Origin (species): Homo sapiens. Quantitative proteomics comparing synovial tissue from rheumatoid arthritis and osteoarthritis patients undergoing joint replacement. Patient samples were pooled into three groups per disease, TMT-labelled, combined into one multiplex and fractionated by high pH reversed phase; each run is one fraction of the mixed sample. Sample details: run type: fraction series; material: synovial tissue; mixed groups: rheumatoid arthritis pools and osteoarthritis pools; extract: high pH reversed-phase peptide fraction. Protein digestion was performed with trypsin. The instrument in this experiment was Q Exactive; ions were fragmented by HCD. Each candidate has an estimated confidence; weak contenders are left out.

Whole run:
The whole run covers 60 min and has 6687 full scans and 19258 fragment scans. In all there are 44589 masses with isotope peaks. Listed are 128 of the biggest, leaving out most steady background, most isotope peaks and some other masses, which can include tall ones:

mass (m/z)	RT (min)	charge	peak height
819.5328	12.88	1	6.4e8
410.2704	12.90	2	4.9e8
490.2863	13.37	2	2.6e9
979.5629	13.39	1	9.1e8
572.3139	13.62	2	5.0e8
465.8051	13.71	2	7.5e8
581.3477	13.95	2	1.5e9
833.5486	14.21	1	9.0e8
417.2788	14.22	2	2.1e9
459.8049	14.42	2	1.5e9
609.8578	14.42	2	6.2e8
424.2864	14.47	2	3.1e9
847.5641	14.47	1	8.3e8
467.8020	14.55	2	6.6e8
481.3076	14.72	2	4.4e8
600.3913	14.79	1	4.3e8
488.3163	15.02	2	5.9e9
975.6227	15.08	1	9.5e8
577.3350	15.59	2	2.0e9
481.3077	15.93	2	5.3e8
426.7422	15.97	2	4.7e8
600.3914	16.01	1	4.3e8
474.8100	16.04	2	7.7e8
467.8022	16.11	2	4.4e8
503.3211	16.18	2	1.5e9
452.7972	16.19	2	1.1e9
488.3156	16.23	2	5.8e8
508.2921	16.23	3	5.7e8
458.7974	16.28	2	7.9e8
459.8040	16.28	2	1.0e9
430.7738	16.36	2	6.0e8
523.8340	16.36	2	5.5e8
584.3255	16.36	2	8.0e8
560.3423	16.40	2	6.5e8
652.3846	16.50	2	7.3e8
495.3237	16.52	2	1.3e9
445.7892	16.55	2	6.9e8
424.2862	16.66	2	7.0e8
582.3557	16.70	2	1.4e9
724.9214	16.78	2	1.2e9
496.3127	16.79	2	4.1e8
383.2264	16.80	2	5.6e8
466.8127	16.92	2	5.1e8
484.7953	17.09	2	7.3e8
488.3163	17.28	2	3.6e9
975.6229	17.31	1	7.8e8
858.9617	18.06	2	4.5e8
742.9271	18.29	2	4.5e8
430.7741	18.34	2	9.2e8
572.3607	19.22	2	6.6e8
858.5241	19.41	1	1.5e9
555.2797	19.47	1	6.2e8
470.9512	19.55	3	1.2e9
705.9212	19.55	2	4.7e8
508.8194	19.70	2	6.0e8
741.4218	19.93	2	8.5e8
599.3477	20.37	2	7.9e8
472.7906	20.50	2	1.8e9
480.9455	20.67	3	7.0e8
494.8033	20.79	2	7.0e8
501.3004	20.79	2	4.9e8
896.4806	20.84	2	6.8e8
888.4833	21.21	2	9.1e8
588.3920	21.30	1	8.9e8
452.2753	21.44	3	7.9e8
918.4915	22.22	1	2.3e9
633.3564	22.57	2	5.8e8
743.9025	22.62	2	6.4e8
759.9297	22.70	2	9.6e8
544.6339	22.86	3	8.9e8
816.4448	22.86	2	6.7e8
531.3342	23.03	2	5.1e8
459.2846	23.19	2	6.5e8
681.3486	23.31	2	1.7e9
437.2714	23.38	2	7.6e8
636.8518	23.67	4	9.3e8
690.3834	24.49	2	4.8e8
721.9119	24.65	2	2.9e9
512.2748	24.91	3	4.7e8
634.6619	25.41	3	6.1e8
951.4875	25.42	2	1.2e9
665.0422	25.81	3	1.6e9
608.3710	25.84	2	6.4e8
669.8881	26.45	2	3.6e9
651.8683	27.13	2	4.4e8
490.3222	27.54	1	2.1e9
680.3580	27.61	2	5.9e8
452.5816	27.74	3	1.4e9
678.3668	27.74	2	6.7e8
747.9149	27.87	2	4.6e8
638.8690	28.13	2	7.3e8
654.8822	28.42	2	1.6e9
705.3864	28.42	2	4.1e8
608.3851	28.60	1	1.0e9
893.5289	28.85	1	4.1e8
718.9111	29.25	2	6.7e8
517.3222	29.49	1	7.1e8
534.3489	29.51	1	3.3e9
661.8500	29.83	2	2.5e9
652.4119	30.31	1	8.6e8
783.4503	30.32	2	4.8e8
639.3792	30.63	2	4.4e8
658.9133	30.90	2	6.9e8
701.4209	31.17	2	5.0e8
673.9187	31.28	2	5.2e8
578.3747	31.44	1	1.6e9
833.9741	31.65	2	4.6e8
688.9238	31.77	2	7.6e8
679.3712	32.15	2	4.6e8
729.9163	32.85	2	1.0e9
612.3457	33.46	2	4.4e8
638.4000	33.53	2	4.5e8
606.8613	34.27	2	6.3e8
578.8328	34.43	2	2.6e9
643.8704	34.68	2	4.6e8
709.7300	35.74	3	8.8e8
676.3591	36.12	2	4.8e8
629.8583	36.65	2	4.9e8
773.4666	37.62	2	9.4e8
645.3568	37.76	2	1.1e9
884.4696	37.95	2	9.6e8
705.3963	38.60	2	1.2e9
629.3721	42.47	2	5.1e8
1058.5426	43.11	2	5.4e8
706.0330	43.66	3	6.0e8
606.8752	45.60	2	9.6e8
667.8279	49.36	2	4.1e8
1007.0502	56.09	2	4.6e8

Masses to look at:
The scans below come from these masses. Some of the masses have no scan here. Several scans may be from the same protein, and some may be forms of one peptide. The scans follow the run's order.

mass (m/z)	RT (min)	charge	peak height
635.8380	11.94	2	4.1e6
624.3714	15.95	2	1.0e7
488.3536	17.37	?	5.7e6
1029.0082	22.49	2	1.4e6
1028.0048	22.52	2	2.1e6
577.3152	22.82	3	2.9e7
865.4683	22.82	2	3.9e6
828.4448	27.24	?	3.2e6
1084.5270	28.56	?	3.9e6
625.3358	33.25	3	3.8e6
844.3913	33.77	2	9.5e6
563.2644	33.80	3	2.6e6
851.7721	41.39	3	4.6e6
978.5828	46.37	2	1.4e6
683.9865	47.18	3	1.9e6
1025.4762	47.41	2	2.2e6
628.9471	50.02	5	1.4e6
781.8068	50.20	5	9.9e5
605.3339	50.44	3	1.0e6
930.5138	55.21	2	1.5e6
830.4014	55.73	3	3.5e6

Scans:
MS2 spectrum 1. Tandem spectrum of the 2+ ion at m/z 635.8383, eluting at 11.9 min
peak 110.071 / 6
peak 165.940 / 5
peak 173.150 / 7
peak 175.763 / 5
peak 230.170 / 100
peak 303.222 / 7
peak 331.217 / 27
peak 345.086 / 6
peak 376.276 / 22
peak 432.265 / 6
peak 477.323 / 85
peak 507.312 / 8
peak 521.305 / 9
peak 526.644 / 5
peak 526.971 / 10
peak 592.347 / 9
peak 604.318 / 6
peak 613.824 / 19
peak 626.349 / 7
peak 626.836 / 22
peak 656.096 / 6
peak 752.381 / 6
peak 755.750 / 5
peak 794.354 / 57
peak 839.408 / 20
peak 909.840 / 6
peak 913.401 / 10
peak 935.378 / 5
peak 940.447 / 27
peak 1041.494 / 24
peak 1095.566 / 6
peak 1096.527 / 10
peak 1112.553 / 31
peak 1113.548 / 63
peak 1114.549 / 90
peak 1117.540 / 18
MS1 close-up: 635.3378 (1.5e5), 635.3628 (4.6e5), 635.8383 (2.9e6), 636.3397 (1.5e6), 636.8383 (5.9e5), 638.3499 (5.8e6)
Peak annotations: 376.276 [y(1)+ +K[TMT6plex]]; 477.323 [y(2)+ +T]; 592.347 [y(3)+ +D]; 752.381 [y(4)+ +C[Carbamidomethyl]]; 839.408 [y(5)+ +S]; 940.447 [y(6)+ +T]; 331.217 [b(1)+ +[TMT6plex]-T]; 432.265 [b(2)+ +T]; 794.354 [b(5)+ +SC[Carbamidomethyl]D]; 303.222 [a(1)+]; 626.836 [precursor-H2O++]; 230.170 [tag ion]
Best match: [TMT6plex]-TTSC[Carbamidomethyl]DTK[TMT6plex] (confidence 99%)

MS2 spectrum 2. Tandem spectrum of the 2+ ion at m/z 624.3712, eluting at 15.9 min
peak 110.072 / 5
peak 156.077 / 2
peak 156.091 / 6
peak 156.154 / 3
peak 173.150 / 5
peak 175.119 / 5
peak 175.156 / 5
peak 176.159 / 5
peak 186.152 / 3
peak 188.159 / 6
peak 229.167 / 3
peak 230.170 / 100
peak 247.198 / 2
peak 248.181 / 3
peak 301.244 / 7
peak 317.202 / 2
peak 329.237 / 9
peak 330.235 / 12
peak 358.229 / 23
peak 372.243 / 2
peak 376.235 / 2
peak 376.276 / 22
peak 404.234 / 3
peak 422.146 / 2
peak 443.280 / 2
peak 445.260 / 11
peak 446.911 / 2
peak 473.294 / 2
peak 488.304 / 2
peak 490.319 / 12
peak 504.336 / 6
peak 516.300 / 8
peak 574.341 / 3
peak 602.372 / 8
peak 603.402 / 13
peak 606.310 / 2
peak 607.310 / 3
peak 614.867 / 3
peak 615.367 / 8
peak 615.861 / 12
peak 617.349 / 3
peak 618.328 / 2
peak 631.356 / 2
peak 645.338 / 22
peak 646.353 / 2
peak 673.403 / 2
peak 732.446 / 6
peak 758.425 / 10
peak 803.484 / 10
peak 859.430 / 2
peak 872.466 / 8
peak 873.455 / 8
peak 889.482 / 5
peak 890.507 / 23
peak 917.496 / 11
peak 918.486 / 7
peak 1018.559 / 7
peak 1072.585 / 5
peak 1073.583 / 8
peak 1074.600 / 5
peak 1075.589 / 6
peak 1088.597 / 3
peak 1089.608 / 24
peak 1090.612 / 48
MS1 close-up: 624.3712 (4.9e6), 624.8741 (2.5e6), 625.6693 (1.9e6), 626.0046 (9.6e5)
Peak annotations: 376.276 [y(1)+ +K[TMT6plex]]; 490.319 [y(2)+ +N]; 603.402 [y(3)+ +L]; 732.446 [y(4)+ +E]; 803.484 [y(5)+ +A]; 890.507 [y(6)+ +S]; 358.229 [b(1)+ +[TMT6plex]-Q]; 445.260 [b(2)+ +S]; 516.300 [b(3)+ +A]; 645.338 [b(4)+ +E]; 758.425 [b(5)+ +L]; 872.466 [b(6)+ +N]; 473.294 [y(2)-NH3+]; 330.235 [a(1)+]; 488.304 [a(3)+]; 617.349 [a(4)+]; 615.367 [precursor-H2O++]; 615.861 [precursor-NH3++]; 230.170 [tag ion]
Best match: [TMT6plex]-QSAELNK[TMT6plex] (confidence 99%)

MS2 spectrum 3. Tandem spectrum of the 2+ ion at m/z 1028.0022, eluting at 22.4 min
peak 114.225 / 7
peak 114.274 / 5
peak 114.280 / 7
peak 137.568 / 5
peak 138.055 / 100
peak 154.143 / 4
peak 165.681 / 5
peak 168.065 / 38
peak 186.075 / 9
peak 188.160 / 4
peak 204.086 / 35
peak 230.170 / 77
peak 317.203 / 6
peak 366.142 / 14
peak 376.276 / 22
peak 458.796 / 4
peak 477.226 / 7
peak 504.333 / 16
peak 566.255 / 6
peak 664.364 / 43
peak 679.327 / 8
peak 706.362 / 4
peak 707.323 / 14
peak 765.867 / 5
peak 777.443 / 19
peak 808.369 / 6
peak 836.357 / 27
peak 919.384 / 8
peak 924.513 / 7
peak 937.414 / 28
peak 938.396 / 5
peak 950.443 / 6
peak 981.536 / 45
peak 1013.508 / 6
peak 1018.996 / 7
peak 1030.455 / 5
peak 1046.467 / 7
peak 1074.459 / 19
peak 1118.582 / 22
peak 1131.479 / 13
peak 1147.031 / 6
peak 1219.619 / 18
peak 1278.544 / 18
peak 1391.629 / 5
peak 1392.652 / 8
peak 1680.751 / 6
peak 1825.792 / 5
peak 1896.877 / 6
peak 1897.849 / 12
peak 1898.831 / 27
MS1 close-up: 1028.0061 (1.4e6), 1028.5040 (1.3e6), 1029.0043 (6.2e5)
Peak annotations: 376.276 [y(1)+ +K[TMT6plex]]; 504.333 [y(2)+ +Q]; 664.364 [y(3)+ +C[Carbamidomethyl]]; 777.443 [y(4)+ +I]; 924.513 [y(5)+ +F]; 981.536 [y(6)+ +G]; 1118.582 [y(7)+ +H]; 317.203 [b(1)+ +[TMT6plex]-S]; 477.226 [b(2)+ +C[Carbamidomethyl]]; 707.323 [b(4)+ +TE]; 836.357 [b(5)+ +E]; 937.414 [b(6)+ +T]; 1074.459 [b(7)+ +H]; 1131.479 [b(8)+ +G]; 566.255 [b(8)++]; 1278.544 [b(9)+ +F]; 1391.629 [b(10)+ +I]; 679.327 [a(4)+]; 808.369 [a(5)+]; 1046.467 [a(7)+]; 1018.996 [precursor-H2O++]; 230.170 [tag ion]
Best match: [TMT6plex]-SC[Carbamidomethyl]TEETHGFIC[Carbamidomethyl]QK[TMT6plex] (confidence 99%)

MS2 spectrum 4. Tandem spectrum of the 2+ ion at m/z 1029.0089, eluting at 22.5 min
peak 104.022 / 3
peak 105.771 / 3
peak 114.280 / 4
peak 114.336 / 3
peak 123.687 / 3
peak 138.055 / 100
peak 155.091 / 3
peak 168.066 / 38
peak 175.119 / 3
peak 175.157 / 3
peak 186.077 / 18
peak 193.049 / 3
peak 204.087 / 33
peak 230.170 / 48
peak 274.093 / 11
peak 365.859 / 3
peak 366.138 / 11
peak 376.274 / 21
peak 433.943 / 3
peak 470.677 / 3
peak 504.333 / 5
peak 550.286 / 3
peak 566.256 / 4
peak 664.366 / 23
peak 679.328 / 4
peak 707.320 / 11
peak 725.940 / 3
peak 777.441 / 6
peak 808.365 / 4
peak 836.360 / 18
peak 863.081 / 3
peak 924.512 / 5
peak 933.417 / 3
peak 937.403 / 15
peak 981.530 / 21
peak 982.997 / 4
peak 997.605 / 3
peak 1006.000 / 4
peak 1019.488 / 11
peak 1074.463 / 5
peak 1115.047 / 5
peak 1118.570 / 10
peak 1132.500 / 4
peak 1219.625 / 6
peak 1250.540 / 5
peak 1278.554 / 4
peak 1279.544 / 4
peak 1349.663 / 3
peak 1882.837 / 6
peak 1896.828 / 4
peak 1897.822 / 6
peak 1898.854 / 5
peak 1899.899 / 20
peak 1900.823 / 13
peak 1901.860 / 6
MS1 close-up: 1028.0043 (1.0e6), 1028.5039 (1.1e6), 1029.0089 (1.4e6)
Peak annotations: 376.274 [y(1)+ +K[TMT6plex]]; 504.333 [y(2)+ +Q]; 664.366 [y(3)+ +C[Carbamidomethyl]]; 777.441 [y(4)+ +I]; 924.512 [y(5)+ +F]; 981.530 [y(6)+ +G]; 1219.625 [y(8)+ +TH]; 707.320 [b(4)+]; 836.360 [b(5)+ +E]; 937.403 [b(6)+ +T]; 1074.463 [b(7)+ +H]; 566.256 [b(8)++ +G]; 1278.554 [b(9)+ +F]; 550.286 [a(3)+]; 679.328 [a(4)+]; 808.365 [a(5)+]; 1019.488 [precursor-NH3++]; 230.170 [tag ion]
Best match: [TMT6plex]-SC[Carbamidomethyl]TEETHGFIC[Carbamidomethyl]QK[TMT6plex] selected as M+2 (confidence 99%)

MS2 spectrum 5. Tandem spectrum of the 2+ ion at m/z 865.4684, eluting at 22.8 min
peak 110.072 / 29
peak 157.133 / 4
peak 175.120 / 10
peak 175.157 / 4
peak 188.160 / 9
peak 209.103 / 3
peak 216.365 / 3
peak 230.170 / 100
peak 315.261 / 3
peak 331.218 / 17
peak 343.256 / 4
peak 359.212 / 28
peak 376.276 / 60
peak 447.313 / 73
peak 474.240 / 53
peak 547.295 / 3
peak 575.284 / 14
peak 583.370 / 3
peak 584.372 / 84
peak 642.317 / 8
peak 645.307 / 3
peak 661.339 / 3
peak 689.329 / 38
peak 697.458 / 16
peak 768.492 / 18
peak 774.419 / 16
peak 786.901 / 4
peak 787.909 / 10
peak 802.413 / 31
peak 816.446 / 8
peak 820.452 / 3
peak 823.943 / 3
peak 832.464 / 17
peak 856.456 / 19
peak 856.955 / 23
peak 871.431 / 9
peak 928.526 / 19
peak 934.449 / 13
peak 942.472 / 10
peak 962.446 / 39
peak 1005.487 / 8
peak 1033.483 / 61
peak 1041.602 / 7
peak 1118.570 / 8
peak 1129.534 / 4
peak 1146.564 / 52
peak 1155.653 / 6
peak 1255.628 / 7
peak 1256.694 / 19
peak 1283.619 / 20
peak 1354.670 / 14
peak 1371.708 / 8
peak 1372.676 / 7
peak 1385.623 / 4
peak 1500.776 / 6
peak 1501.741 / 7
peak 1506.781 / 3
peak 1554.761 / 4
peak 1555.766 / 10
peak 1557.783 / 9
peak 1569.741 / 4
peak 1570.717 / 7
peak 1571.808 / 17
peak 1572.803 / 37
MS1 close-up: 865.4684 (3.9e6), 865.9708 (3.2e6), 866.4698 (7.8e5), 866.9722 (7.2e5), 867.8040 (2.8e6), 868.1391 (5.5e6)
Peak annotations: 376.276 [y(1)+ +K[TMT6plex]]; 447.313 [y(2)+ +A]; 584.372 [y(3)+ +H]; 697.458 [y(4)+ +I]; 768.492 [y(5)+ +A]; 928.526 [y(6)+ +C[Carbamidomethyl]]; 1041.602 [y(7)+ +L]; 1155.653 [y(8)+ +N]; 1256.694 [y(9)+ +T]; 1371.708 [y(10)+ +D]; 359.212 [b(1)+ +[TMT6plex]-E]; 474.240 [b(2)+ +D]; 575.284 [b(3)+ +T]; 689.329 [b(4)+ +N]; 802.413 [b(5)+ +L]; 962.446 [b(6)+ +C[Carbamidomethyl]]; 1033.483 [b(7)+ +A]; 1146.564 [b(8)+ +I]; 1283.619 [b(9)+ +H]; 642.317 [b(9)++]; 1354.670 [b(10)+ +A]; 1129.534 [b(8)-NH3+]; 331.218 [a(1)+]; 547.295 [a(3)+]; 661.339 [a(4)+]; 774.419 [a(5)+]; 934.449 [a(6)+]; 1005.487 [a(7)+]; 1118.570 [a(8)+]; 1255.628 [a(9)+]; 856.456 [precursor-H2O++]; 856.955 [precursor-NH3++]; 209.103 [internal HA]; 110.072 [H immonium]; 230.170 [tag ion]
Best match: [TMT6plex]-EDTNLC[Carbamidomethyl]AIHAK[TMT6plex] (confidence 99%)

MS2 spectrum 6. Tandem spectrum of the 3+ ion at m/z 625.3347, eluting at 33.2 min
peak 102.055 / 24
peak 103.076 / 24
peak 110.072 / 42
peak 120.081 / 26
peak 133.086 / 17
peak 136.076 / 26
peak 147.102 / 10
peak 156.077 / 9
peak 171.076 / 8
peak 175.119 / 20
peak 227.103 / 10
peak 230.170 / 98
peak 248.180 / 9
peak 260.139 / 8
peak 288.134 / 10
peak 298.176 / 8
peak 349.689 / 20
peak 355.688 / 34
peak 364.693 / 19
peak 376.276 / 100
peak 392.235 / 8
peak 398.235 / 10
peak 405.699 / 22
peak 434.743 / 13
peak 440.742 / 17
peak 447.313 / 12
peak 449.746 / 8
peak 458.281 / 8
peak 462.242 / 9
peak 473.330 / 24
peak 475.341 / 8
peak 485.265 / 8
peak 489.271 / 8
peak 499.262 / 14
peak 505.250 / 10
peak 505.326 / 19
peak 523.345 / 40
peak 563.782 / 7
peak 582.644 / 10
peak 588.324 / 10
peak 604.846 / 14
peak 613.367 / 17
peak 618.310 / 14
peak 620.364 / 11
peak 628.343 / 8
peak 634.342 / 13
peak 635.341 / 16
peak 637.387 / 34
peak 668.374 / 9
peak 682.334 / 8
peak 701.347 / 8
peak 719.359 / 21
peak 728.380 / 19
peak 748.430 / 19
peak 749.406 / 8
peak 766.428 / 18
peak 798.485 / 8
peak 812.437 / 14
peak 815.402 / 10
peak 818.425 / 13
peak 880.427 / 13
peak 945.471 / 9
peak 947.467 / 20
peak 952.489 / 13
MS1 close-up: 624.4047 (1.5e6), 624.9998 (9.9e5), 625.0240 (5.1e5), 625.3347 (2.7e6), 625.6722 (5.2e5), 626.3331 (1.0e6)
Peak annotations: no ion series assigned
Best match: none found

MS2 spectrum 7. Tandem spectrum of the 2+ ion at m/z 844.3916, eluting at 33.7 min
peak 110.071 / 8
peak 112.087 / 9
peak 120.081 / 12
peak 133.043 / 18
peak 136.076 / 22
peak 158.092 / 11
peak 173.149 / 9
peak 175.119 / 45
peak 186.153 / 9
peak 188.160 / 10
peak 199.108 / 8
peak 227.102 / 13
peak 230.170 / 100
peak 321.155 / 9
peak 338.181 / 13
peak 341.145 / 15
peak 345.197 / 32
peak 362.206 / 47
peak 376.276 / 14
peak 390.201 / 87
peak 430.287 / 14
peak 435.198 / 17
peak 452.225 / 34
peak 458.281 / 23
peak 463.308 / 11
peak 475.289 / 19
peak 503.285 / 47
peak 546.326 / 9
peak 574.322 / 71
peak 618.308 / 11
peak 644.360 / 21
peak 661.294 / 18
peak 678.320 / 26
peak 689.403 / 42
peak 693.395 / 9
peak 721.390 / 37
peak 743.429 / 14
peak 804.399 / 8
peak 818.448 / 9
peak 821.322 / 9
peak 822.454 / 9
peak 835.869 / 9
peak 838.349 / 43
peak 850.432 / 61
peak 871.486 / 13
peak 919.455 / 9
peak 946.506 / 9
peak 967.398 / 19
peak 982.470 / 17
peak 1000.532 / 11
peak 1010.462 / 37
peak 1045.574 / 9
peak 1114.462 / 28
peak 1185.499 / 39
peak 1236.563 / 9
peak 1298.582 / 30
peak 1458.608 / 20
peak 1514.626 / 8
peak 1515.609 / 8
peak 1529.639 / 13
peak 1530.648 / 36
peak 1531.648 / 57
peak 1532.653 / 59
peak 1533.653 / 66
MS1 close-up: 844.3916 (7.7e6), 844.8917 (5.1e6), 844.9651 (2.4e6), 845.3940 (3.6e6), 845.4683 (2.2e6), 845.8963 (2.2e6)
Peak annotations: 175.119 [y(1)+ +R]; 338.181 [y(2)+ +Y]; 452.225 [y(3)+ +N]; 678.320 [y(5)+ +PE]; 838.349 [y(6)+ +C[Carbamidomethyl]]; 967.398 [y(7)+ +E]; 1114.462 [y(8)+ +F]; 1185.499 [y(9)+ +A]; 1298.582 [y(10)+ +L]; 390.201 [b(1)+ +[TMT6plex]-C[Carbamidomethyl]]; 503.285 [b(2)+ +L]; 574.322 [b(3)+ +A]; 721.390 [b(4)+ +F]; 850.432 [b(5)+ +E]; 1010.462 [b(6)+ +C[Carbamidomethyl]]; 1236.563 [b(8)+ +PE]; 158.092 [y(1)-NH3+]; 321.155 [y(2)-NH3+]; 435.198 [y(3)-NH3+]; 661.294 [y(5)-NH3+]; 821.322 [y(6)-NH3+]; 362.206 [a(1)+]; 475.289 [a(2)+]; 546.326 [a(3)+]; 693.395 [a(4)+]; 982.470 [a(6)+]; 199.108 [internal PE-CO]; 227.102 [internal PE]; 341.145 [internal PEN]; 112.087 [R-NH3 immonium]; 120.081 [F immonium]; 133.043 [C(cam) immonium]; 136.076 [Y immonium]; 230.170 [tag ion]
Best match: [TMT6plex]-C[Carbamidomethyl]LAFEC[Carbamidomethyl]PENYR (confidence 99%)

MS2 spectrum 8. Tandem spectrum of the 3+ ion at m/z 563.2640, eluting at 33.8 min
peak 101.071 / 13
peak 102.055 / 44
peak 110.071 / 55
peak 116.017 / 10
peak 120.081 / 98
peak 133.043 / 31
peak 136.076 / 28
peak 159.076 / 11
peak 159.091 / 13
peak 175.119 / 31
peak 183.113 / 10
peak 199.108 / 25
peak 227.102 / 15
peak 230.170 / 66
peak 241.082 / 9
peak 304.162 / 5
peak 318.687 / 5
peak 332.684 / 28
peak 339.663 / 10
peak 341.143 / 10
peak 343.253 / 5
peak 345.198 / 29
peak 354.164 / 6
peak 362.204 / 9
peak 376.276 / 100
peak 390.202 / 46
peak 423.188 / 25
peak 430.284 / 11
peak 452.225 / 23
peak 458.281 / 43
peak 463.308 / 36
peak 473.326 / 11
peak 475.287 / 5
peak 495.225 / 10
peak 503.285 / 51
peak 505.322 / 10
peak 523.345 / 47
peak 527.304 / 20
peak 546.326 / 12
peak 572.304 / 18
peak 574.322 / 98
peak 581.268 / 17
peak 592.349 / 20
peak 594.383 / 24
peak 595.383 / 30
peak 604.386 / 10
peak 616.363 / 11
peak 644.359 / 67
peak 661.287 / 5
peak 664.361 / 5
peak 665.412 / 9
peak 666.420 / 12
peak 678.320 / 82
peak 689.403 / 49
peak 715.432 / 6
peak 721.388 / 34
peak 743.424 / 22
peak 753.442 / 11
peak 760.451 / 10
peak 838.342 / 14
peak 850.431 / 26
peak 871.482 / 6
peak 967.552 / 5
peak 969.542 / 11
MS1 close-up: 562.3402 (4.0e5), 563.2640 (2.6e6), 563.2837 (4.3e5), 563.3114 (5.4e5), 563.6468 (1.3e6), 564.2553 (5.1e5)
Same neutral mass as scan 7, in a different charge state and at about the same time. Recurring here: that scan's b(1)+, b(2)+, b(3)+, b(4)+, b(5)+, y(1)+, y(3)+ and y(5)+.
Peak annotations: 175.119 [y(1)+ +R]; 452.225 [y(3)+ +NY]; 581.268 [y(4)+ +E]; 678.320 [y(5)+ +P]; 339.663 [y(5)++]; 390.202 [b(1)+ +[TMT6plex]-C[Carbamidomethyl]]; 503.285 [b(2)+ +L]; 574.322 [b(3)+ +A]; 721.388 [b(4)+ +F]; 850.431 [b(5)+ +E]; 661.287 [y(5)-NH3+]; 362.204 [a(1)+]; 475.287 [a(2)+]; 546.326 [a(3)+]; 341.143 [internal PEN]; 102.055 [E immonium]; 120.081 [F immonium]; 133.043 [C(cam) immonium]; 136.076 [Y immonium]; 230.170 [tag ion]
Best match: [TMT6plex]-C[Carbamidomethyl]LAFEC[Carbamidomethyl]PENYR (confidence 99%)
Apparently also in the isolation window: [TMT6plex]-DIWVQEPESK[TMT6plex] (3+, m/z 563.65): 376.276 [y(1)+]; 458.281 [b(2)+]; 463.308 [y(2)+]; 592.349 [y(3)+]; 644.359 [b(3)+]; 689.403 [y(4)+]; 743.424 [b(4)+]; 871.482 [b(5)+]

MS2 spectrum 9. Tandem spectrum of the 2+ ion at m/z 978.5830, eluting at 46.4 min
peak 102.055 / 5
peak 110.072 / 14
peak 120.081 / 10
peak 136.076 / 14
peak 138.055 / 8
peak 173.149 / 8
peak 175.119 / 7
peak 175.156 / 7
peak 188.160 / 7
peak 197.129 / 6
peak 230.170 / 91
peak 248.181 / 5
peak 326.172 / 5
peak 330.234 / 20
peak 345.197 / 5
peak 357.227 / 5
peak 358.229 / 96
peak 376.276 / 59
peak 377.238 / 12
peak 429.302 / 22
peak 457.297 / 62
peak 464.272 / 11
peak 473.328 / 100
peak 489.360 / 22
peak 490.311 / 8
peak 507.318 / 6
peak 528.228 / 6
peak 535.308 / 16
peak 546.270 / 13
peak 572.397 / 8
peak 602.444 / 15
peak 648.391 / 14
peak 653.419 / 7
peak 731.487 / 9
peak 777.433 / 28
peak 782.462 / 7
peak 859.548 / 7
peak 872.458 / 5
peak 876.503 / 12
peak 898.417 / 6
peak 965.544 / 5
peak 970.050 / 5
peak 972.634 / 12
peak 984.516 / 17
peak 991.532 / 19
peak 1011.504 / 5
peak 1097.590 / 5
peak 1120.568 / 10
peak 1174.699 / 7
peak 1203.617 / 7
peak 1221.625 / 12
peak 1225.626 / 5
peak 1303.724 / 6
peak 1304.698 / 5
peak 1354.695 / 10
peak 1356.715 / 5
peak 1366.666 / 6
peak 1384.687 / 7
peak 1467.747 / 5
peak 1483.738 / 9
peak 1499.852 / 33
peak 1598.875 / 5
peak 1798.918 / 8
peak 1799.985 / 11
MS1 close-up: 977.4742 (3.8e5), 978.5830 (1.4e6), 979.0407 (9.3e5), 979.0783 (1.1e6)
Peak annotations: 376.276 [y(1)+ +K[TMT6plex]]; 489.360 [y(2)+ +I]; 602.444 [y(3)+ +I]; 731.487 [y(4)+ +E]; 859.548 [y(5)+ +Q]; 972.634 [y(6)+ +L]; 1174.699 [y(8)+ +SD]; 1303.724 [y(9)+ +E]; 1499.852 [y(11)+ +PV]; 358.229 [b(1)+ +[TMT6plex]-Q]; 457.297 [b(2)+ +V]; 653.419 [b(4)+ +PV]; 782.462 [b(5)+ +E]; 984.516 [b(7)+ +SD]; 1097.590 [b(8)+ +L]; 1354.695 [b(10)+ +QE]; 330.234 [a(1)+]; 429.302 [a(2)+]; 970.050 [precursor-NH3++]; 197.129 [internal VP]; 326.172 [internal PVE]; 528.228 [internal PVESD]; 102.055 [E immonium]; 230.170 [tag ion]
Best match: [TMT6plex]-QVPVESDLQEIIK[TMT6plex] (confidence 90%)

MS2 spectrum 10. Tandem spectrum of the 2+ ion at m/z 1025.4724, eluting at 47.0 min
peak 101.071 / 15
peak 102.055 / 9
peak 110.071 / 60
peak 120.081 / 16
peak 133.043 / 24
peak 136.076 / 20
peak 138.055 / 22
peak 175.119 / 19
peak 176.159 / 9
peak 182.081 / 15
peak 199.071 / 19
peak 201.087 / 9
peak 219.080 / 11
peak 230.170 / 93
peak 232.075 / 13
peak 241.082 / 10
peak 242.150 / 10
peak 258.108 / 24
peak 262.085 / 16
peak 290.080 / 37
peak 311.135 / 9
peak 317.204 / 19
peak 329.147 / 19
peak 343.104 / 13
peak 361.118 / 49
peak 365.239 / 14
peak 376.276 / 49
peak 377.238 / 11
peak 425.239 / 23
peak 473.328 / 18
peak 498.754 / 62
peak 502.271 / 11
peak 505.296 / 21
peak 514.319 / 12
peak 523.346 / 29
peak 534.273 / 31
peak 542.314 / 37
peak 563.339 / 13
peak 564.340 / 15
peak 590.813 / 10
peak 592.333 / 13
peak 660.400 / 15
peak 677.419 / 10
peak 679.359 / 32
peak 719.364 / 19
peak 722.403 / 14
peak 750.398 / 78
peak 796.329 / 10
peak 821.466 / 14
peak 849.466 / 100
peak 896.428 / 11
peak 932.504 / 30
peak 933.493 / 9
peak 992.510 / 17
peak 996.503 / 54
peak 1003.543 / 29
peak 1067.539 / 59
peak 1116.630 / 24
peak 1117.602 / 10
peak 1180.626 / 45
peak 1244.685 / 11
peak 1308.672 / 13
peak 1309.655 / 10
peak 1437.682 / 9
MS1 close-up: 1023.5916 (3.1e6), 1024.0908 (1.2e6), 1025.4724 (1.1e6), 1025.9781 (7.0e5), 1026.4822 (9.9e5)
Peak annotations: 182.081 [y(1)+ +Y]; 377.238 [b(1)+ +[TMT6plex]-F]; 505.296 [b(2)+ +Q]; 592.333 [b(3)+ +S]; 679.359 [b(4)+ +S]; 750.398 [b(5)+ +A]; 849.466 [b(6)+ +V]; 996.503 [b(7)+ +M[Oxidation]]; 1067.539 [b(8)+ +A]; 1180.626 [b(9)+ +L]; 1308.672 [b(10)+ +Q]; 932.504 [b(7)-CH4SO+]; 1003.543 [b(8)-CH4SO+]; 1116.630 [b(9)-CH4SO+]; 1244.685 [b(10)-CH4SO+]; 564.340 [a(3)+]; 722.403 [a(5)+]; 821.466 [a(6)+]; 311.135 [internal QEA-H2O]; 329.147 [internal QEA]; 343.104 [internal EAC[Carbamidomethyl]-H2O]; 361.118 [internal EAC[Carbamidomethyl]]; 101.071 [Q immonium]; 102.055 [E immonium]; 120.081 [F immonium]; 133.043 [C(cam) immonium]; 136.076 [Y immonium]; 230.170 [tag ion]
Best match: [TMT6plex]-FQSSAVM[Oxidation]ALQEAC[Carbamidomethyl]EAY (confidence 99%)

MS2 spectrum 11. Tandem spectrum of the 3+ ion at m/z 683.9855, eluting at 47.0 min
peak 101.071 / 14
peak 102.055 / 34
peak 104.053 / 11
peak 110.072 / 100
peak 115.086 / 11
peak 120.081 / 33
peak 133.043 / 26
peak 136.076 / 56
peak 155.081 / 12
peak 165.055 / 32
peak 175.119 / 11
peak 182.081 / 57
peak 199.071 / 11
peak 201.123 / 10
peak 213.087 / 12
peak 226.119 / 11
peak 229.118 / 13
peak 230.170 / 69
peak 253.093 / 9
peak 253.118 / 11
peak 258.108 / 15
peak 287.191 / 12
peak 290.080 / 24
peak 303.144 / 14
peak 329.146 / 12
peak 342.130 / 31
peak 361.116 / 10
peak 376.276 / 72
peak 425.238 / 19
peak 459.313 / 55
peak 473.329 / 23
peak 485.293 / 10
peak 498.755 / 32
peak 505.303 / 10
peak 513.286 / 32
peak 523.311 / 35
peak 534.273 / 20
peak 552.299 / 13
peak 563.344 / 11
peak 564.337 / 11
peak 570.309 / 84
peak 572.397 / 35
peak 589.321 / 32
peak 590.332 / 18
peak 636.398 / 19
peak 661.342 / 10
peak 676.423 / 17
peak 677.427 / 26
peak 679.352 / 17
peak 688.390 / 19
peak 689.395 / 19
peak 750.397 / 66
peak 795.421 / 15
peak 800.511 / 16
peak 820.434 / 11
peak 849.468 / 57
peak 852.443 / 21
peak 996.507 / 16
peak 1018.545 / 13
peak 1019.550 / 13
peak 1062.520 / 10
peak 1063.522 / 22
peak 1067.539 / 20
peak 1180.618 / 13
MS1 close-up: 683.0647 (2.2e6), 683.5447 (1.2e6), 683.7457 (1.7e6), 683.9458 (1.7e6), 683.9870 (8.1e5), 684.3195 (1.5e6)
Same neutral mass as scan 10, in a different charge state and at about the same time. The peaks in common include that scan's b(2)+, b(4)+, b(5)+, b(6)+, b(7)+, b(8)+, b(9)+ and y(1)+.
Peak annotations: 182.081 [y(1)+ +Y]; 253.118 [y(2)+ +A]; 505.303 [b(2)+ +[TMT6plex]-FQ]; 679.352 [b(4)+ +SS]; 750.397 [b(5)+ +A]; 849.468 [b(6)+ +V]; 996.507 [b(7)+ +M[Oxidation]]; 1067.539 [b(8)+ +A]; 1180.618 [b(9)+ +L]; 661.342 [b(4)-H2O+]; 564.337 [a(3)+]; 329.146 [internal QEA]; 361.116 [internal EAC[Carbamidomethyl]]; 101.071 [Q immonium]; 102.055 [E immonium]; 104.053 [M immonium]; 120.081 [F immonium]; 133.043 [C(cam) immonium]; 136.076 [Y immonium]; 230.170 [tag ion]
Best match: [TMT6plex]-FQSSAVM[Oxidation]ALQEAC[Carbamidomethyl]EAY (confidence 99%)

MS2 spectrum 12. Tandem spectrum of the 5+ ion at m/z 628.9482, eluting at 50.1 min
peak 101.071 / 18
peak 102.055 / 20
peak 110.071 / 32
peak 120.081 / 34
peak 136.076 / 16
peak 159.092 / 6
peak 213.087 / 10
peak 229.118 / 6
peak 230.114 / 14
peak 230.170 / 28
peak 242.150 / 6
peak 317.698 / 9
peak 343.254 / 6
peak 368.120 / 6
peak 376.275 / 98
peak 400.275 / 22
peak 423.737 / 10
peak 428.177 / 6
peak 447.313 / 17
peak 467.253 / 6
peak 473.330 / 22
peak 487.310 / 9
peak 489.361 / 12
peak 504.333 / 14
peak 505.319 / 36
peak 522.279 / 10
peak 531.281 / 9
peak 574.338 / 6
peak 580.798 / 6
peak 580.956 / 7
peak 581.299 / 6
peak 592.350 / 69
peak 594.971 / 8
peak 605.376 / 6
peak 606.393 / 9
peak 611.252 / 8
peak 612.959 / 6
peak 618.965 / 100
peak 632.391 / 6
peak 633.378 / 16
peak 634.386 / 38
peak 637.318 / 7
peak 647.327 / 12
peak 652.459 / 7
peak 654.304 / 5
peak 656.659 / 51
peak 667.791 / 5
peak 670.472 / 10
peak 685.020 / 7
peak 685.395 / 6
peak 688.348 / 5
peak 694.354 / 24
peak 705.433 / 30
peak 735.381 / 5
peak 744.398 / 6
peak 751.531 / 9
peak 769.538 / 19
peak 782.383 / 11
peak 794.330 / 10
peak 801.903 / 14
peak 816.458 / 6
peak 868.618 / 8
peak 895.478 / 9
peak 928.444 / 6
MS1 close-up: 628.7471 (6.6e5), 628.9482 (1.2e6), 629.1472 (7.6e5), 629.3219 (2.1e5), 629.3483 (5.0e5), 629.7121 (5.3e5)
Peak annotations: 376.275 [y(1)+ +K[TMT6plex]]; 505.319 [y(2)+ +E]; 592.350 [y(3)+ +S]; 705.433 [y(4)+ +L]; 400.275 [b(2)+ +[TMT6plex]-AV]; 634.386 [b(4)+ +PH]; 317.698 [b(4)++]; 423.737 [b(6)++ +PD]; 467.253 [b(7)++ +S]; 531.281 [b(8)++ +Q]; 637.318 [b(10)++ +PD]; 801.903 [b(13)++ +TID]; 618.965 [b(15)+++ +HD]; 656.659 [b(16)+++ +L]; 694.354 [b(17)+++ +L]; 487.310 [y(2)-H2O+]; 574.338 [y(3)-H2O+]; 816.458 [y(5)-NH3+]; 522.279 [b(8)-H2O++]; 735.381 [b(12)-H2O++]; 606.393 [a(4)+]; 213.087 [internal PD]; 229.118 [internal ID]; 242.150 [internal LQ]; 368.120 [internal DHD]; 428.177 [internal PDSQ]; 101.071 [Q immonium]; 102.055 [E immonium]; 110.071 [H immonium]; 230.170 [tag ion]
Best match: [TMT6plex]-AVPHPDSQPDTIDHDLLLLQLSEK[TMT6plex] selected as M+1 (confidence 99%)

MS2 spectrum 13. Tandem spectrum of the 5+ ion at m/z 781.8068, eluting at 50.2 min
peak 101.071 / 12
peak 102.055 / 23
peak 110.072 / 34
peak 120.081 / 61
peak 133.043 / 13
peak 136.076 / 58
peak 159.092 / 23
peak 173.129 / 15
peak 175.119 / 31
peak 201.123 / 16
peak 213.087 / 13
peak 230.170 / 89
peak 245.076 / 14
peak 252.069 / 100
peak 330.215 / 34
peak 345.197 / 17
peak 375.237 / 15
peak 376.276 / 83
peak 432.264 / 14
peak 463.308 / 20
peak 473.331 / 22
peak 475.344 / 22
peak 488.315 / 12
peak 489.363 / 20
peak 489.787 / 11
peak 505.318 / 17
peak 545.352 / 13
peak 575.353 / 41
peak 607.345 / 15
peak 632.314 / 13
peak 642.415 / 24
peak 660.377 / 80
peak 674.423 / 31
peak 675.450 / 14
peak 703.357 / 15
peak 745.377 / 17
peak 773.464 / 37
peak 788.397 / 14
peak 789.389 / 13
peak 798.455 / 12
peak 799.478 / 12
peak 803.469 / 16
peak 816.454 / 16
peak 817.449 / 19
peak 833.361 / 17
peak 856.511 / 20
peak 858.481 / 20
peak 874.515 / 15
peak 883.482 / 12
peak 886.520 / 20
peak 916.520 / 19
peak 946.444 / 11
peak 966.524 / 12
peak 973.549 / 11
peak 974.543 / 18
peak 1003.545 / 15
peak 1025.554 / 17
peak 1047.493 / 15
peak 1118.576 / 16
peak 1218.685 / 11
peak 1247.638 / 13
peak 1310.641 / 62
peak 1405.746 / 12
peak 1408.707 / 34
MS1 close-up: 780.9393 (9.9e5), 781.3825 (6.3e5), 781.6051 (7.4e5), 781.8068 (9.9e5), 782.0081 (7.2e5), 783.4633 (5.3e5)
Peak annotations: no ion series assigned
Best match: none found

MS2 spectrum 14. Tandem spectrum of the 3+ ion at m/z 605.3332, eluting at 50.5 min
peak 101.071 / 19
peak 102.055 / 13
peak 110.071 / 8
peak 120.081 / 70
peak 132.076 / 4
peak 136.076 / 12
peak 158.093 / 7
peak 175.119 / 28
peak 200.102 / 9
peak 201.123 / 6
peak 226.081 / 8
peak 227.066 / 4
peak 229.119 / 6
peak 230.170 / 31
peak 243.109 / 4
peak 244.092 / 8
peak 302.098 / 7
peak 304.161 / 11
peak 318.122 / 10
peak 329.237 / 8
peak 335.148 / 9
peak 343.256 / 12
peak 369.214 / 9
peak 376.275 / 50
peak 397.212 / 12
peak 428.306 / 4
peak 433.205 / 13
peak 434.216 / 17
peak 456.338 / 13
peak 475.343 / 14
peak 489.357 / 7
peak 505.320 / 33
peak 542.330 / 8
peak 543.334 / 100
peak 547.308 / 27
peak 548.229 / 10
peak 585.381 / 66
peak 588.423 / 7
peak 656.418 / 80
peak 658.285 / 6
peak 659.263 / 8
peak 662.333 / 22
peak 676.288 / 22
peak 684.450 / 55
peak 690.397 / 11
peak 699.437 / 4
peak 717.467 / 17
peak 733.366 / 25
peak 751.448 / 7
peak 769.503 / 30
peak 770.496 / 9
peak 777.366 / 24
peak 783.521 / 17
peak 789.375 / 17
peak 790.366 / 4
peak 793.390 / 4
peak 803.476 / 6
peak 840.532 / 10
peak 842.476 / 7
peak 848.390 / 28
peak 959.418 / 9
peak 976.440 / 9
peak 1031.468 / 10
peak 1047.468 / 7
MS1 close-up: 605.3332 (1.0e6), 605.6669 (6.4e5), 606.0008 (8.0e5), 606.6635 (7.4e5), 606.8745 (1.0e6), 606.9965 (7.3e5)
Peak annotations: 175.119 [y(1)+ +R]; 304.161 [y(2)+ +E]; 433.205 [y(3)+ +E]; 548.229 [y(4)+ +D]; 676.288 [y(5)+ +Q]; 789.375 [y(6)+ +I]; 1031.468 [y(8)+ +NQ]; 343.256 [b(1)+ +[TMT6plex]-I]; 456.338 [b(2)+ +L]; 585.381 [b(3)+ +E]; 684.450 [b(4)+ +V]; 783.521 [b(5)+ +V]; 158.093 [y(1)-NH3+]; 658.285 [y(5)-H2O+]; 659.263 [y(5)-NH3+]; 101.071 [Q immonium]; 102.055 [E immonium]; 230.170 [tag ion]
Best match: [TMT6plex]-ILEVVNQIQDEER (confidence 99%)

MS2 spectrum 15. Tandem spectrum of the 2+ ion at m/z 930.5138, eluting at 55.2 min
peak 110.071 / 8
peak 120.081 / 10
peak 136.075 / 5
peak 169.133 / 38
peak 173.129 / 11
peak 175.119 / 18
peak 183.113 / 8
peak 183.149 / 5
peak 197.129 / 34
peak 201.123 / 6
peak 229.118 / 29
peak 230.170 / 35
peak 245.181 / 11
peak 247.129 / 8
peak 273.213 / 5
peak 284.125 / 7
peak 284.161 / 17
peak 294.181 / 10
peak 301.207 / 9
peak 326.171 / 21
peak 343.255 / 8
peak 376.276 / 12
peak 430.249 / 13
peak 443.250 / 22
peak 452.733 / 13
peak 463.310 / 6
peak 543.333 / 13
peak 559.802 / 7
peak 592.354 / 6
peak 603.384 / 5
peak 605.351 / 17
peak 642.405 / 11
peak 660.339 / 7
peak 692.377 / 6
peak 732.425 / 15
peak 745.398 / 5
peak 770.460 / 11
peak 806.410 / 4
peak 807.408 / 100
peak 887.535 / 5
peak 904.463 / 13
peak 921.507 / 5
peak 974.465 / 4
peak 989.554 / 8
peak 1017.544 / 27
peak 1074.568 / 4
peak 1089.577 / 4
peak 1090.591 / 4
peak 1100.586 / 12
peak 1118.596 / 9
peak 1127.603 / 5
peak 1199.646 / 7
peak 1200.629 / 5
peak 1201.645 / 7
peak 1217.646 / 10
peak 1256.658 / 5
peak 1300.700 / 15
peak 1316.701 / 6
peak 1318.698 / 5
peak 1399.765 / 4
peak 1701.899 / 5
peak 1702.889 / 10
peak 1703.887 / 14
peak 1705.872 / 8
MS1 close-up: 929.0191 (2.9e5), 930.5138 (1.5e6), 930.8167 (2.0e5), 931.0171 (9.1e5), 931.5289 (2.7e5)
Peak annotations: 247.129 [y(2)+ +EV]; 443.250 [y(4)+ +PV]; 343.255 [b(1)+ +[TMT6plex]-L]; 605.351 [b(3)+ +FD]; 692.377 [b(4)+ +S]; 807.408 [b(5)+ +D]; 904.463 [b(6)+ +P]; 1017.544 [b(7)+ +I]; 1118.596 [b(8)+ +T]; 1217.646 [b(9)+ +V]; 1318.698 [b(10)+ +T]; 229.118 [y(2)-H2O+]; 1100.586 [b(8)-H2O+]; 1199.646 [b(9)-H2O+]; 1300.700 [b(10)-H2O+]; 1399.765 [b(11)-H2O+]; 989.554 [a(7)+]; 1090.591 [a(8)+]; 921.507 [precursor-H2O++]; 326.171 [internal DPI]; 120.081 [F immonium]; 230.170 [tag ion]
Best match: [TMT6plex]-LFDSDPITVTVPVEV (confidence 99%)

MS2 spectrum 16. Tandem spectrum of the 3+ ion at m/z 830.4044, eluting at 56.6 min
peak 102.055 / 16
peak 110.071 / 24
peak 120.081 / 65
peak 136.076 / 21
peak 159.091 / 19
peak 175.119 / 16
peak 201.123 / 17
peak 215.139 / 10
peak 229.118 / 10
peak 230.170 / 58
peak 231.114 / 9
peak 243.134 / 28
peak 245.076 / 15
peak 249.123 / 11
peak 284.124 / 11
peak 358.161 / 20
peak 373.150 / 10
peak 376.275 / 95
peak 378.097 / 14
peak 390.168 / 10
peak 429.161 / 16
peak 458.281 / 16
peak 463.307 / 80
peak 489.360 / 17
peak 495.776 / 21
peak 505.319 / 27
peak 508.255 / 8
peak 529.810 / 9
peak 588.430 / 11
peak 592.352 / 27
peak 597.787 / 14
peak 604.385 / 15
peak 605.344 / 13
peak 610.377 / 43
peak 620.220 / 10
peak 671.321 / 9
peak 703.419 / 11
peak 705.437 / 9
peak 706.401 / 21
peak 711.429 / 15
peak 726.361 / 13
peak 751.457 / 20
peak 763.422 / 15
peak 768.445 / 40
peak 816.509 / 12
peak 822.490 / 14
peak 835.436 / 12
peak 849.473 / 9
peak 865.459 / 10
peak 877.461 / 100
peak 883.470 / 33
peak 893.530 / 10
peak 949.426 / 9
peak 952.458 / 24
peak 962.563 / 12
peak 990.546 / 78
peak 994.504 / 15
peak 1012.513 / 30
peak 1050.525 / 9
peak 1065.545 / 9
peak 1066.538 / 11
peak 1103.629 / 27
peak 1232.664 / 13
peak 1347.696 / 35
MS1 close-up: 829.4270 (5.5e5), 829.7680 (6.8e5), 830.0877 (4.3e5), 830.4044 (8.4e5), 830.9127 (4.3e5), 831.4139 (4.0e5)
Peak annotations: no ion series assigned
Best match: unknown

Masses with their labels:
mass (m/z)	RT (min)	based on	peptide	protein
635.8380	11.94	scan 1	[TMT6plex]-TTSC[Carbamidomethyl]DTK[TMT6plex]	MRC2
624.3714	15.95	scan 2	[TMT6plex]-QSAELNK[TMT6plex]	KTN1
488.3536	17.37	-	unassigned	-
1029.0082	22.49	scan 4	[TMT6plex]-SC[Carbamidomethyl]TEETHGFIC[Carbamidomethyl]QK[TMT6plex] selected as M+2	MRC2
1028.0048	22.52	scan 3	[TMT6plex]-SC[Carbamidomethyl]TEETHGFIC[Carbamidomethyl]QK[TMT6plex]	MRC2
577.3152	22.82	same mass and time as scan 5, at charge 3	[TMT6plex]-EDTNLC[Carbamidomethyl]AIHAK[TMT6plex]	H3C1 (or a close relative)
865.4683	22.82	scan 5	[TMT6plex]-EDTNLC[Carbamidomethyl]AIHAK[TMT6plex]	H3C1 (or a close relative)
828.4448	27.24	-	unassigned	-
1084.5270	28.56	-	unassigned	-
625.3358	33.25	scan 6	unassigned	-
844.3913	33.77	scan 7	[TMT6plex]-C[Carbamidomethyl]LAFEC[Carbamidomethyl]PENYR	FBLN1
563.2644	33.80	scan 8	[TMT6plex]-C[Carbamidomethyl]LAFEC[Carbamidomethyl]PENYR	FBLN1
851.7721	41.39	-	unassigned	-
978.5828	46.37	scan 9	[TMT6plex]-QVPVESDLQEIIK[TMT6plex]	STK3 (or a close relative)
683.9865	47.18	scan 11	[TMT6plex]-FQSSAVM[Oxidation]ALQEAC[Carbamidomethyl]EAY	H3C1
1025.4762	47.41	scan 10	[TMT6plex]-FQSSAVM[Oxidation]ALQEAC[Carbamidomethyl]EAY	H3C1
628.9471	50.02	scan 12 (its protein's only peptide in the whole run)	[TMT6plex]-AVPHPDSQPDTIDHDLLLLQLSEK[TMT6plex] selected as M+1	CFD (rests on one peptide)
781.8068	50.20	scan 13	unassigned	-
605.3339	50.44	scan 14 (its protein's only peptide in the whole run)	[TMT6plex]-ILEVVNQIQDEER	ENDOD1 (rests on one peptide)
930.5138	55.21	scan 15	[TMT6plex]-LFDSDPITVTVPVEV	CLU
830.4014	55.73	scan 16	unassigned	-

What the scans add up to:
- Scans 1, 3 and 4: 2 peptides of C-type mannose receptor 2 (MRC2, Q9UBG0). These scans cover residues 1097-1109 and 1231-1237 of its 1479 residues.
- Scans 5, 10 and 11: 2 peptides of Histone H3.1 (H3C1, P68431). These scans cover residues 85-100 and 106-116 of its 136 residues. 1 of the peptides could also come from a close relative.